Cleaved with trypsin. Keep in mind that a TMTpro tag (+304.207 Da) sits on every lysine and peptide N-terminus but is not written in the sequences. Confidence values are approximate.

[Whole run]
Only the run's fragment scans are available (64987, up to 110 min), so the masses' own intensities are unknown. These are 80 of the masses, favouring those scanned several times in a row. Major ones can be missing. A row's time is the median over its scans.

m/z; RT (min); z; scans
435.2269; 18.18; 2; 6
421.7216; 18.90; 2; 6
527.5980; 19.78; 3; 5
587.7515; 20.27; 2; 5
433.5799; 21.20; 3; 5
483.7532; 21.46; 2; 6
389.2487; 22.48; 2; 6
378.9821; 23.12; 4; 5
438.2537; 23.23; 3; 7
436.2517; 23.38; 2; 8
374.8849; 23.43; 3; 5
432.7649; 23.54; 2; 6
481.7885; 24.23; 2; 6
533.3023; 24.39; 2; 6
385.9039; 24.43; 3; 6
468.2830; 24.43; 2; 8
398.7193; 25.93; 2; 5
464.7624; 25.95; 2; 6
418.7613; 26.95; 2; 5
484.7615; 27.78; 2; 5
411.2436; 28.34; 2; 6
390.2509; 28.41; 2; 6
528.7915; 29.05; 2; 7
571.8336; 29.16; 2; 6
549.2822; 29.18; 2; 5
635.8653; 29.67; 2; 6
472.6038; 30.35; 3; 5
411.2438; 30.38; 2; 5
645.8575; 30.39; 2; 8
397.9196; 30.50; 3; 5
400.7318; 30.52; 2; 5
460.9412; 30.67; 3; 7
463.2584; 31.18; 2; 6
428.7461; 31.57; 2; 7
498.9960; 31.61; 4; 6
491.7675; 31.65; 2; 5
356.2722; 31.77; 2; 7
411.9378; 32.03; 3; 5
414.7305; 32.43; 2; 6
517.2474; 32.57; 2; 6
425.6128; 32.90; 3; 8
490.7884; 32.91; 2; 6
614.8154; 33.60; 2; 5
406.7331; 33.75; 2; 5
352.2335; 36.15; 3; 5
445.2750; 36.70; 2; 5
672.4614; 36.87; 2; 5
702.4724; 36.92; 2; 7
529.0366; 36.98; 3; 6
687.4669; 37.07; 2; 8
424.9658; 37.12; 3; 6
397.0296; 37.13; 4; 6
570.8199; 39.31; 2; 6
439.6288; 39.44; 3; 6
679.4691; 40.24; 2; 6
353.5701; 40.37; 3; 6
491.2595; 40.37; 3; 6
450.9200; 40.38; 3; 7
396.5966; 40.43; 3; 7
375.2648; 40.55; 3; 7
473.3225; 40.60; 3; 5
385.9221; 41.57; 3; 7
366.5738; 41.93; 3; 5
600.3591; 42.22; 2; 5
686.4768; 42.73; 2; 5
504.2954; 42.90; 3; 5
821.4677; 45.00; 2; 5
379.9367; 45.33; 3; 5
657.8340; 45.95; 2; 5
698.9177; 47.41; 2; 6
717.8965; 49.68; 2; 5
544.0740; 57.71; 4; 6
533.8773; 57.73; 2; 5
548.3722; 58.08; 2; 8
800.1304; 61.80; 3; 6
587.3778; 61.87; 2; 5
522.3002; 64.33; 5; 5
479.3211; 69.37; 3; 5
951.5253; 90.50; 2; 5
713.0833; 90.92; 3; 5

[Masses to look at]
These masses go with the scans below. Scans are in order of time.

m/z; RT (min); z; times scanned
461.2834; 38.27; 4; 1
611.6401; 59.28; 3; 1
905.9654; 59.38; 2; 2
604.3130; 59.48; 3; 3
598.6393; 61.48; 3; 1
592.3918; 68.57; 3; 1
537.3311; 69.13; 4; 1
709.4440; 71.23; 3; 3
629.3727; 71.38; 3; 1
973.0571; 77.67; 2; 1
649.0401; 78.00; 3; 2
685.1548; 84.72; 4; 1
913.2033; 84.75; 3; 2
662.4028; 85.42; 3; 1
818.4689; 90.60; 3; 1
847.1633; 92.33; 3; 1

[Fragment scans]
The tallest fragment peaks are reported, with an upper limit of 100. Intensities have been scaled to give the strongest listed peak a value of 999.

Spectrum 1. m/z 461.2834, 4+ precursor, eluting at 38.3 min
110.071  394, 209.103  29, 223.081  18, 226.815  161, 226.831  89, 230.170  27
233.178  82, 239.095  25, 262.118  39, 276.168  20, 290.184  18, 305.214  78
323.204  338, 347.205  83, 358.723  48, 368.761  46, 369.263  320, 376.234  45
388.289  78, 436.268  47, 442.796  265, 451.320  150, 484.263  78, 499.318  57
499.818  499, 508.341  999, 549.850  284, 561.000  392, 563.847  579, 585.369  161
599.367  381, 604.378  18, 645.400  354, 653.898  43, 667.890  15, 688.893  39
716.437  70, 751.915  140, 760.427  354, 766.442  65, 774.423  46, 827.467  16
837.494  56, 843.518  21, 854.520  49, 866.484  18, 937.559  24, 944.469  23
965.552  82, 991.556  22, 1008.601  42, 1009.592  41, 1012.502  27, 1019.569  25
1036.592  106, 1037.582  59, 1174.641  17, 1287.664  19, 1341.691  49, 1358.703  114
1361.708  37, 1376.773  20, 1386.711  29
Best match: KFNQAHGK [high]
Ions assigned: 508.341 y2, 563.847 b4++, 499.818 b3++, 110.071 H immonium, 599.367 b5++, 645.400 y3, 323.204 y3++, 369.263 b1++, 442.796 b2++, 451.320 y1, 305.214 tag ion, 716.437 y4, 358.723 y4++, 262.118 FN internal, 209.103 AH internal, 827.467 y5-NH3, 667.890 b6++

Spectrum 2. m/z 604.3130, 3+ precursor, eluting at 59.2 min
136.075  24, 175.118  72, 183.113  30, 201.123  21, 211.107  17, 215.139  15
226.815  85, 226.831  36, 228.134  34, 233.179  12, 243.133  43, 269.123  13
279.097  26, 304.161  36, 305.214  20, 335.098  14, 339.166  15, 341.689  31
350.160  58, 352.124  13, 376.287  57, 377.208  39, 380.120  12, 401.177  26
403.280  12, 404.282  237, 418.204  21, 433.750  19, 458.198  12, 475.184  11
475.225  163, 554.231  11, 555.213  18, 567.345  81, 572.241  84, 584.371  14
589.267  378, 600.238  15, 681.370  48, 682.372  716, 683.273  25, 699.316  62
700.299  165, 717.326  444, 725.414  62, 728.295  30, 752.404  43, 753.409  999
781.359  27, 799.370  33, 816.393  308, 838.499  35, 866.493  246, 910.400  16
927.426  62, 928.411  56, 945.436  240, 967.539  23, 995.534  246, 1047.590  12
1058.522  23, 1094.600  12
Best match: VYDALEVQNGNER [high]
Ions assigned: 753.409 b4, 682.372 b3, 717.326 y6, 589.267 y5, 816.393 y7, 995.534 b6, 866.493 b5, 945.436 y8, 404.282 b1, 700.299 y6-NH3, 475.225 y4, 572.241 y5-NH3, 567.345 b2, 175.118 y1, 699.316 y6-H2O, 927.426 y8-H2O, 725.414 a4, 350.160 y6-H2O++, 376.287 a1, 928.411 y8-NH3, 243.133 LE internal, 304.161 y2, 838.499 a5, 228.134 VQ internal, 799.370 y7-NH3, 279.097 YD internal, 401.177 y3-NH3, 136.075 Y immonium, 1058.522 y9, 967.539 a6, 418.204 y3, 305.214 tag ion, 215.139 LE-CO internal, 1094.600 b7, 458.198 y4-NH3

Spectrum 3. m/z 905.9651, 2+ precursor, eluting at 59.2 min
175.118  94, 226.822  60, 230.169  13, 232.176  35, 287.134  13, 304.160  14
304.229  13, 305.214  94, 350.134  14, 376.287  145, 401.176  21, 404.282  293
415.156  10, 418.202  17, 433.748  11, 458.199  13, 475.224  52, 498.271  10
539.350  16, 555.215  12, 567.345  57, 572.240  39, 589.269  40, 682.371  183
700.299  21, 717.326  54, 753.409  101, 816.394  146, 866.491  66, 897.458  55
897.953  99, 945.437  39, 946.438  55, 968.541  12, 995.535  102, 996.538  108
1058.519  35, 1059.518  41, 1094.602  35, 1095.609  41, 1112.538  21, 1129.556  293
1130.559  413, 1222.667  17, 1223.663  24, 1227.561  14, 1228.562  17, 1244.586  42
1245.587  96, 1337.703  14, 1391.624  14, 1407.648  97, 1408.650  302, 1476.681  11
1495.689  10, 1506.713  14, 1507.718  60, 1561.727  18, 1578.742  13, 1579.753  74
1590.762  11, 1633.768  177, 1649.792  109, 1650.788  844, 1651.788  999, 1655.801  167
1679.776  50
Same neutral mass as scan 2, at another charge and at about the same time. The peaks in common include scan 2's y2, y3, y4, y5, y6, y7, y8 and y9.
Best match: VYDALEVQNGNER [high]
Ions assigned: 1129.556 y10, 404.282 b1, 682.371 b3, 816.394 y7, 376.287 a1, 996.538 b6 iso1, 995.535 b6, 753.409 b4, 897.953 p-NH3++ iso1, 1407.648 y12, 305.214 tag ion, 175.118 y1, 866.491 b5, 567.345 b2, 897.458 p-NH3++, 717.326 y6, 475.224 y4, 1244.586 y11, 1059.518 y9 iso1, 1095.609 b7 iso1, 589.269 y5, 572.240 y5-NH3, 945.437 y8, 1058.519 y9, 1094.602 b7, 1223.663 b8 iso1, 700.299 y6-NH3, 401.176 y3-NH3, 1112.538 y10-NH3, 418.202 y3, 1222.667 b8, 1228.562 y11-NH3 iso1, 539.350 a2, 304.160 y2, 1227.561 y11-NH3, 350.134 YDA internal, 458.199 y4-NH3, 287.134 y2-NH3, 415.156 NGNE internal

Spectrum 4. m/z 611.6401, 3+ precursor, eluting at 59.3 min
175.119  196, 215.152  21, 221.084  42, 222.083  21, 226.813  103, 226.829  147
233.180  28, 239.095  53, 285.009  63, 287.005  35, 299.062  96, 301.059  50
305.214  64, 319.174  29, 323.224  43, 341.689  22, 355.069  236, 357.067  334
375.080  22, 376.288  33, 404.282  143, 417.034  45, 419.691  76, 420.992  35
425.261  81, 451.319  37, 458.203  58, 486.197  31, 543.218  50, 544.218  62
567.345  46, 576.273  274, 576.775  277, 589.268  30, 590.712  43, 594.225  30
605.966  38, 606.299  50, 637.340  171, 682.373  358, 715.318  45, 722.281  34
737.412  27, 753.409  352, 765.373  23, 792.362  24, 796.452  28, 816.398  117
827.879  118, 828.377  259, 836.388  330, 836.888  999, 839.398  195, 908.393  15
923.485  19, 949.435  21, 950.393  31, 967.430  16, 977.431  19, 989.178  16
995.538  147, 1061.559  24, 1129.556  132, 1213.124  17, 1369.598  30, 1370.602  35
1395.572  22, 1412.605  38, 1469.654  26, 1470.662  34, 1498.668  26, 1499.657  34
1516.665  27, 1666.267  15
Relative to scan 2, the neutral mass is about 21.98 Da heavier. The peaks in common include scan 2's b1, b2, b3, b4, y1, y5 and y7.
Best match: VYDALEVQNGNER plus a sodium ion in place of a proton (+21.982 Da), site not determined [fairly high]
Ions assigned: 682.373 b3, 753.409 b4, 576.775 y10++ iso1, 576.273 y10++, 175.119 y1, 404.282 b1, 816.398 y7, 305.214 tag ion, 458.203 y4-NH3, 606.299 p-NH3+++ iso1, 567.345 b2, 715.318 y12++, 1412.605 y12-NH3, 605.966 p-NH3+++, 376.288 a1, 950.393 y8-NH3, 589.268 y5

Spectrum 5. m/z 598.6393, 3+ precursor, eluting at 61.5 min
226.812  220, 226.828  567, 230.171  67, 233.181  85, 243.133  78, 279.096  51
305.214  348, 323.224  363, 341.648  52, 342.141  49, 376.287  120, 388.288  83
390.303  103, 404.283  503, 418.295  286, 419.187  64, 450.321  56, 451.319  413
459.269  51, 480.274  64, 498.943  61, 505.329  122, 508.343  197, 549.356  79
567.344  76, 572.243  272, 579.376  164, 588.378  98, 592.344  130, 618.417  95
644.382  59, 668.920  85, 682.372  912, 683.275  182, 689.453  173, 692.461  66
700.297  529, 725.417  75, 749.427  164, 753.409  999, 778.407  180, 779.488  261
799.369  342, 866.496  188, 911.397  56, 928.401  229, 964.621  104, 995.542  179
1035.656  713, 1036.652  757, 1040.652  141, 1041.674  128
Best match: VYDALEVQNGN(-nh3)ER [very low]; else VYDALEVQN(-nh3)GNER [very low]; else VYDALEVQ(-nh3)NGNER [very low]
Too few site-determining ions to place the modification firmly.
Ions assigned, assuming the first: 753.409 b4, 682.372 b3, 700.297 y6, 404.283 b1, 305.214 tag ion, 799.369 y7, 572.243 y5, 928.401 y8, 866.496 b5, 683.275 y6-NH3, 995.542 b6, 376.287 a1, 243.133 LE internal, 567.344 b2, 725.417 a4, 911.397 y8-NH3, 341.648 y6-H2O++, 279.096 YD internal, 342.141 y6-NH3++

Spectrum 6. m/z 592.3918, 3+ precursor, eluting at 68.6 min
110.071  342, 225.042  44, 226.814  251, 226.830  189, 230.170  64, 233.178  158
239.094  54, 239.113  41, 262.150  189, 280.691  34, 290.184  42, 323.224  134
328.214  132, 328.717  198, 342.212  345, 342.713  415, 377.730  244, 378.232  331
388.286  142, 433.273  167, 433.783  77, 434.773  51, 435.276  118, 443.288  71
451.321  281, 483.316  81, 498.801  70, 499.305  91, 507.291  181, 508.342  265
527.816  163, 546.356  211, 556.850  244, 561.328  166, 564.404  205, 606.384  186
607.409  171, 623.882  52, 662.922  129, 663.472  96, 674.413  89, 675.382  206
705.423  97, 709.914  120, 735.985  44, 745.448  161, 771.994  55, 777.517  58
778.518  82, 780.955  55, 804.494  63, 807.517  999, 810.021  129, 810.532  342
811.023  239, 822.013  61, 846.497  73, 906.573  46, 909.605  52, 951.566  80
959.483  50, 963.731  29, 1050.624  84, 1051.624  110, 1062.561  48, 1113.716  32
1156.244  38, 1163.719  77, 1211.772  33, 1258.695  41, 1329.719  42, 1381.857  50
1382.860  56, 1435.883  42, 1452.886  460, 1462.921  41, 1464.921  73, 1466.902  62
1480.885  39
Best match: EKVFVLK [high]
Ions assigned: 810.532 y4, 451.321 y1, 556.850 b4++, 564.404 y2, 606.384 b5++, 662.922 b6++, 663.472 y3, 483.316 b3++, 433.783 b2++, 909.605 y5, 1211.772 b5

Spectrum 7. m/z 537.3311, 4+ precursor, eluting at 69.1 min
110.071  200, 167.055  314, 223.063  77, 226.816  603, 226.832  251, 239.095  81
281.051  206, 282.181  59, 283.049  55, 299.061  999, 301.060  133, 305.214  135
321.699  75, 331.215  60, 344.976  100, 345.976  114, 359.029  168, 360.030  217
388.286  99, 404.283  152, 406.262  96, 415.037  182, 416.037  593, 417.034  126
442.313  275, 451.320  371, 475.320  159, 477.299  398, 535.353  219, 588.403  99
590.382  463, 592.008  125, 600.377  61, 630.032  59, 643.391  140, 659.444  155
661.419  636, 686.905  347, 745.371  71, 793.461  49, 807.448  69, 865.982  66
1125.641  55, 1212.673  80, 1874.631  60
Best match: TAIALSSEWKK [high]
Ions assigned: 661.419 b4, 590.382 b3, 477.299 b2, 451.320 y1, 686.905 y6++, 442.313 y2++, 535.353 y3++, 643.391 y5++, 305.214 tag ion, 406.262 b1

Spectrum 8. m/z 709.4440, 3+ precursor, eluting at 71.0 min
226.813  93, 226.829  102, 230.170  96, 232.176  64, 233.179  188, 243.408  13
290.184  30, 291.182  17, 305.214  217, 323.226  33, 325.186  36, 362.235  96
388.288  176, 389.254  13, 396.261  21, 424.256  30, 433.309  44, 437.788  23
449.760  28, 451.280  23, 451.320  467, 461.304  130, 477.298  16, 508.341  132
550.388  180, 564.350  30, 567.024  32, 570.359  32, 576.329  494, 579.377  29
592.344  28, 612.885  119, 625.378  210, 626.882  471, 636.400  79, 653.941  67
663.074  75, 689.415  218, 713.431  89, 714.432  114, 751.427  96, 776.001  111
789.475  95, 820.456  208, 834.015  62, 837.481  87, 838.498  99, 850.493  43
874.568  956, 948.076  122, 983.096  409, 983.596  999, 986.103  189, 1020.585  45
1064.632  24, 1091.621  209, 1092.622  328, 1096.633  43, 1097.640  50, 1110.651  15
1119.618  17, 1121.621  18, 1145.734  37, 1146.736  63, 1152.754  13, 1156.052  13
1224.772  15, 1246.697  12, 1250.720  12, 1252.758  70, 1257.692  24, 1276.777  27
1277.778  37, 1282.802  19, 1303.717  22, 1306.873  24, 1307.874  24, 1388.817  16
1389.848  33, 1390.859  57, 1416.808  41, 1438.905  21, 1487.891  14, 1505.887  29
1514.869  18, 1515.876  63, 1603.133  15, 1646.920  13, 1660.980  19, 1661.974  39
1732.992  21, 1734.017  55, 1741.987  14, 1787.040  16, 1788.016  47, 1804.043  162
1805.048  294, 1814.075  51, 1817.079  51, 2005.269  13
Best match: GVDIMKPGGLVK [high]
Ions assigned: 874.568 y6, 576.329 b3, 626.882 b6++, 451.320 y1, 689.415 b4, 305.214 tag ion, 820.456 b5, 550.388 y2, 461.304 b2, 776.001 y9++, 362.235 b1, 1252.758 b6, 653.941 y7++, 433.309 a2, 325.186 PGGL internal, 424.256 PGGLV internal, 1307.874 y7 iso1, 1306.873 y7, 437.788 y6++, 1388.817 b8-H2O

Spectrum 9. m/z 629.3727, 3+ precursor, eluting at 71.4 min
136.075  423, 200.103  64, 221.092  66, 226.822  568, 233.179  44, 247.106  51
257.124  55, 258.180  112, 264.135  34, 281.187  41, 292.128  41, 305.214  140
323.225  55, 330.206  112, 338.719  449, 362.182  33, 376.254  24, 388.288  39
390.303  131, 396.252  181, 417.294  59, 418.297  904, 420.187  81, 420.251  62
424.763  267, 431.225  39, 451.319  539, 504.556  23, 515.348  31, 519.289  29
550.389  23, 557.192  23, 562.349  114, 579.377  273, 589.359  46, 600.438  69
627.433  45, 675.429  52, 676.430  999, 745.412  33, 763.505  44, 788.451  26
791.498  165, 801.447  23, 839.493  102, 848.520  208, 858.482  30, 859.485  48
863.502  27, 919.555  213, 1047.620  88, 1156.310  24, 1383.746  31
Best match: IPLYGAQYPQK [high]
Ions assigned: 676.430 y3, 418.297 b1, 451.319 y1, 338.719 y3++, 136.075 Y immonium, 579.377 y2, 919.555 b6, 848.520 b5, 791.498 b4, 305.214 tag ion, 390.303 a1, 562.349 y2-NH3, 330.206 y3-NH3++, 839.493 y4, 1047.620 b7, 420.187 YGAQ internal, 600.438 a3, 221.092 YG internal, 200.103 AQ internal, 420.251 y4++, 257.124 GAQ internal, 763.505 a4, 292.128 QY internal, 431.225 PLYG internal, 264.135 QY-CO internal, 515.348 b2

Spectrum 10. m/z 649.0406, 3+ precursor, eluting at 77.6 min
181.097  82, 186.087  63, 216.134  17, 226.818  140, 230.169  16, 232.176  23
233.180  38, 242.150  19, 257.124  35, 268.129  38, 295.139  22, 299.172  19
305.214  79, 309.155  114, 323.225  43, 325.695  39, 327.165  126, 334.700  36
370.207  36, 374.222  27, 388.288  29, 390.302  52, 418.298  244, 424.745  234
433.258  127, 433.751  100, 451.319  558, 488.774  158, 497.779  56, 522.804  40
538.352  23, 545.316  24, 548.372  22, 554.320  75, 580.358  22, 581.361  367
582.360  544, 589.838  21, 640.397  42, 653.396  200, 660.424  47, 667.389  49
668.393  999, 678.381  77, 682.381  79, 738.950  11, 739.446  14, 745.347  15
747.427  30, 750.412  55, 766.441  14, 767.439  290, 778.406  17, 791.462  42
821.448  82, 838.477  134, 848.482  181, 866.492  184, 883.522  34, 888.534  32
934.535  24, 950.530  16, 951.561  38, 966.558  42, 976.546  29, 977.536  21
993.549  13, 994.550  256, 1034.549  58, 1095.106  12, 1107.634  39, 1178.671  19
Best match: IYSPTQLANAMK [high]
Ions assigned: 668.393 b3, 451.319 y1, 582.360 y2, 581.361 b2, 767.439 y4, 994.550 b6, 418.298 b1, 653.396 y3, 866.492 b5, 848.482 b5-H2O, 838.477 y5, 327.165 PTQ internal, 309.155 PTQ-H2O internal, 821.448 y5-NH3, 305.214 tag ion, 186.087 AN internal, 750.412 y4-NH3, 390.302 a1, 640.397 a3, 966.558 a6, 1107.634 b7, 951.561 y6, 370.207 LANA internal, 257.124 ANA internal, 976.546 b6-H2O, 934.535 y6-NH3, 299.172 LAN internal, 1178.671 b8, 242.150 QL internal

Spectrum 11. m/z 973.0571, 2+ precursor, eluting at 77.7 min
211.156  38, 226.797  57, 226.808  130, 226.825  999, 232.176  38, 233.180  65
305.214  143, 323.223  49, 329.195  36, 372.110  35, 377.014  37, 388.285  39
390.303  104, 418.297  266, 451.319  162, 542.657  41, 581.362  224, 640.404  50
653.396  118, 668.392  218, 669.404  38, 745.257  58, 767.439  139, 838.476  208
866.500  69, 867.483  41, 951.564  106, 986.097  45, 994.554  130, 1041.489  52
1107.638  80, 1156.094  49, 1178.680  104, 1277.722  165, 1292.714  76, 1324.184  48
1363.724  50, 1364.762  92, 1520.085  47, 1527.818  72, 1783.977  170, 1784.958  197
The same neutral mass as scan 10, at another charge and at about the same time. Shared peaks include that scan's b6, b7, b8, y1, y3, y4, y5 and y6.
Best match: IYSPTQLANAMK [high]
Ions assigned: 418.297 b1, 581.362 b2, 668.392 b3, 838.476 y5, 1277.722 y9, 451.319 y1, 305.214 tag ion, 767.439 y4, 994.554 b6, 653.396 y3, 951.564 y6, 390.303 a1, 1178.680 b8, 1364.762 y10, 1107.638 b7, 1292.714 b9, 1527.818 y11, 866.500 b5, 640.404 a3

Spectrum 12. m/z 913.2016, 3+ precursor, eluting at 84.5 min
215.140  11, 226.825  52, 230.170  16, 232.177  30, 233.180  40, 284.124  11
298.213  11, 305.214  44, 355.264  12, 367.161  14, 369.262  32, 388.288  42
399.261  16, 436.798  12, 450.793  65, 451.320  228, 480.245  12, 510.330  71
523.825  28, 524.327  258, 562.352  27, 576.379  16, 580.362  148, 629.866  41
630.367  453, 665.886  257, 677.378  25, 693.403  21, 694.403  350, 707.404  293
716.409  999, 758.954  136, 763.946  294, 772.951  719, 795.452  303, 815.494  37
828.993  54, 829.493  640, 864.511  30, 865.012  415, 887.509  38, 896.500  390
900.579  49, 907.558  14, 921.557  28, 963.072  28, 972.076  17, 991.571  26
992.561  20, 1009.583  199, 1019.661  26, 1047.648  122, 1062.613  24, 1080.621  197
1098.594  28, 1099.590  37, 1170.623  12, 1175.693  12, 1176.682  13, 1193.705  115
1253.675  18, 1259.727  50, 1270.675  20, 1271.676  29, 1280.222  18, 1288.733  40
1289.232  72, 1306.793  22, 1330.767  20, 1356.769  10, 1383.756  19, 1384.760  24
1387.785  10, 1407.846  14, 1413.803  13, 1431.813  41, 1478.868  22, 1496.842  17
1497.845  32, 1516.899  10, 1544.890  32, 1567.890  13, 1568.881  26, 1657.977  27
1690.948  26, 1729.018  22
Best match: KYFPDATILALTTNEK [high]
Ions assigned: 716.409 b7++, 772.951 b8++, 829.493 b9++, 630.367 b5++, 865.012 b10++, 896.500 y5, 694.403 y3, 795.452 y4, 763.946 b8-H2O++, 707.404 b7-H2O++, 524.327 b3++, 665.886 b6++, 451.320 y1, 1009.583 y6, 1080.621 y7, 580.362 y2, 1047.648 b3, 1193.705 y8, 450.793 b2++, 1259.727 b5, 900.579 b2, 305.214 tag ion, 1431.813 b7, 369.262 b1++, 1544.890 b8, 921.557 b11++, 963.072 b12-H2O++, 562.352 y2-H2O, 1657.977 b9, 1690.948 y13, 1019.661 a3, 991.571 y6-H2O, 677.378 y3-NH3, 1062.613 y7-H2O, 1729.018 b10, 1306.793 y9, 1478.868 y11, 1330.767 b6, 992.561 y6-NH3, 972.076 b12++, 399.261 ATIL internal, 1407.846 y10, 1413.803 b7-H2O, 1176.682 y8-NH3, 1175.693 y8-H2O, 215.140 TI internal, 284.124 PDA internal, 298.213 ILA internal, 1516.899 a8

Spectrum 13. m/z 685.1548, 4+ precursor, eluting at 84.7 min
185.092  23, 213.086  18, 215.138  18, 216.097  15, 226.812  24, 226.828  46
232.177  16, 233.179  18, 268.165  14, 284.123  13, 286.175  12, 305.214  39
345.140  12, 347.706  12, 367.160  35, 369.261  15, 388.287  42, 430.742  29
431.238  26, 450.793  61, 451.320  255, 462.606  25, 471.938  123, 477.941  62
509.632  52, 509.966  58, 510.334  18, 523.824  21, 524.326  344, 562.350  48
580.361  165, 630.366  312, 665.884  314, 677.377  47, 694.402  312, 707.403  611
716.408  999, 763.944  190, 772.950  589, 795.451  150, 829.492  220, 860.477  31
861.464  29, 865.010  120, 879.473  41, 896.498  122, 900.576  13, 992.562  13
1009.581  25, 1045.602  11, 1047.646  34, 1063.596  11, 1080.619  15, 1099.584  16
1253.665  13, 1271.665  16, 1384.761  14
Same neutral mass as scan 12, in a different charge state and at about the same time. Shared peaks include scan 12's b10++, y1, y2, y3, y4, y5, y6 and y7.
Best match: KYFPDATILALTTNEK [high]
Ions assigned: 716.408 b7++, 707.403 b7-H2O++, 772.950 b8++, 524.326 b3++, 665.884 b6++, 694.402 y3, 630.366 b5++, 451.320 y1, 829.492 b9++, 763.944 b8-H2O++, 580.361 y2, 795.451 y4, 896.498 y5, 865.010 b10++, 450.793 b2++, 562.350 y2-H2O, 677.377 y3-NH3, 879.473 y5-NH3, 305.214 tag ion, 1047.646 b3, 1009.581 y6, 185.092 PD-CO internal, 215.138 TI internal, 213.086 PD internal, 1080.619 y7, 216.097 TN internal, 369.261 b1++, 268.165 ATI-H2O internal, 900.576 b2, 992.562 y6-NH3, 284.123 PDA internal, 286.175 ATI internal, 345.140 TNE internal, 347.706 y3++, 1063.596 y7-NH3

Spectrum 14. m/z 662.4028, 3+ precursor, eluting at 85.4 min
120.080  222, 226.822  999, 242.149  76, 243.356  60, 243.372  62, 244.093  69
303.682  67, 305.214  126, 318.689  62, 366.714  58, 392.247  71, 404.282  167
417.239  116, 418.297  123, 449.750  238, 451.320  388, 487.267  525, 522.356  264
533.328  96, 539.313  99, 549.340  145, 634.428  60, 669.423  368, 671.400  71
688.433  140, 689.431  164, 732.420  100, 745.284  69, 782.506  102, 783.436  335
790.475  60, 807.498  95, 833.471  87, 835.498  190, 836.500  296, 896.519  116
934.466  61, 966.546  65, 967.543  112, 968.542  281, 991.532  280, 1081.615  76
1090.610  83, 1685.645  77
Best match: LDQATTGVLIFAK [high]
Ions assigned: 451.320 y1, 669.423 y3, 991.532 b7, 522.356 y2, 120.080 F immonium, 305.214 tag ion, 418.297 b1, 782.506 y4, 732.420 b4, 533.328 b2, 833.471 b5, 1090.610 b8

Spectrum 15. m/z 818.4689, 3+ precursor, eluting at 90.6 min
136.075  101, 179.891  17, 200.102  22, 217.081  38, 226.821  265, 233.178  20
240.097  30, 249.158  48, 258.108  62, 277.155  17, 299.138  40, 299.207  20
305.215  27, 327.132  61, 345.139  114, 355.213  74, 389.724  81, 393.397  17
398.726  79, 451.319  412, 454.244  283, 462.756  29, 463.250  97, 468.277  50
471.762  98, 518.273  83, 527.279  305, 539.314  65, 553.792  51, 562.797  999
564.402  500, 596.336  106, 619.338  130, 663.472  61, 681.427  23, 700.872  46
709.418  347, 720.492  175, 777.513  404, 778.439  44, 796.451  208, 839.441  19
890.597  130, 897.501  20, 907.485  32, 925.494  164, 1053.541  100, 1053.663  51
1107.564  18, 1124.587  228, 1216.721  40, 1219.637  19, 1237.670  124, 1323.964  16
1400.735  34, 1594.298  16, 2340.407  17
Best match: YAGLSEQALYYIGGVIK [high]
Ions assigned: 564.402 y2, 451.319 y1, 777.513 y5, 709.418 b4, 1124.587 b8, 796.451 b5, 720.492 y4, 925.494 b6, 890.597 y6, 1237.670 b9, 345.139 SEQ internal, 596.336 b3, 136.075 Y immonium, 1053.541 b7, 539.314 b2, 258.108 EQ internal, 663.472 y3, 327.132 YY internal, 1053.663 y7, 468.277 b1, 249.158 LY-CO internal, 778.439 b5-H2O, 299.138 YY-CO internal, 1216.721 y8, 217.081 SE internal, 1400.735 b10, 907.485 b6-H2O, 240.097 EQ-H2O internal, 305.215 tag ion, 681.427 a4, 200.102 QA internal, 897.501 a6, 1107.564 b8-NH3, 277.155 LY internal

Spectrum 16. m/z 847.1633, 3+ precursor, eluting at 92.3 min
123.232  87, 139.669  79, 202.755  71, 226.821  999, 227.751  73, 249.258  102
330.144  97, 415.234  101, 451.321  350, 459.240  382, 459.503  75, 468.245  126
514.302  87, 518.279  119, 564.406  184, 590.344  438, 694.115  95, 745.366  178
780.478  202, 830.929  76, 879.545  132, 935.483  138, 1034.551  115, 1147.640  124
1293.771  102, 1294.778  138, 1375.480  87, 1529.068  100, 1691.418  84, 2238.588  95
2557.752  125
Best match: ADVPTM(ox)VLVPAFVVSELK [high]
Ions assigned: 590.344 b3, 451.321 y1, 780.478 y4, 564.406 y2, 1294.778 y9 iso1, 935.483 b6, 879.545 y5, 1147.640 b8, 1034.551 b7, 1293.771 y9, 415.234 VPAF internal, 514.302 PAFVV internal

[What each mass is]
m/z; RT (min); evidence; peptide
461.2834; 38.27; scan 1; KFNQAHGK
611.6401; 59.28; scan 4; VYDALEVQNGNER, carrying a sodium ion in place of a proton (+21.982 Da) at an undetermined site
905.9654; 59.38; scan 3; VYDALEVQNGNER
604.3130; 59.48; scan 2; VYDALEVQNGNER
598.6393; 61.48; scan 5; VYDALEVQNGN(-nh3)ER (only a guess)
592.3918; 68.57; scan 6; EKVFVLK
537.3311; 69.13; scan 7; TAIALSSEWKK
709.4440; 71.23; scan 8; GVDIMKPGGLVK
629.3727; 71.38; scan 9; IPLYGAQYPQK
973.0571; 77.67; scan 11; IYSPTQLANAMK
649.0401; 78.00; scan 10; IYSPTQLANAMK
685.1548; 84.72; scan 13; KYFPDATILALTTNEK
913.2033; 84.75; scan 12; KYFPDATILALTTNEK
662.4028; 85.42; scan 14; LDQATTGVLIFAK
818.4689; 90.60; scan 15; YAGLSEQALYYIGGVIK
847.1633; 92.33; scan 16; ADVPTM(ox)VLVPAFVVSELK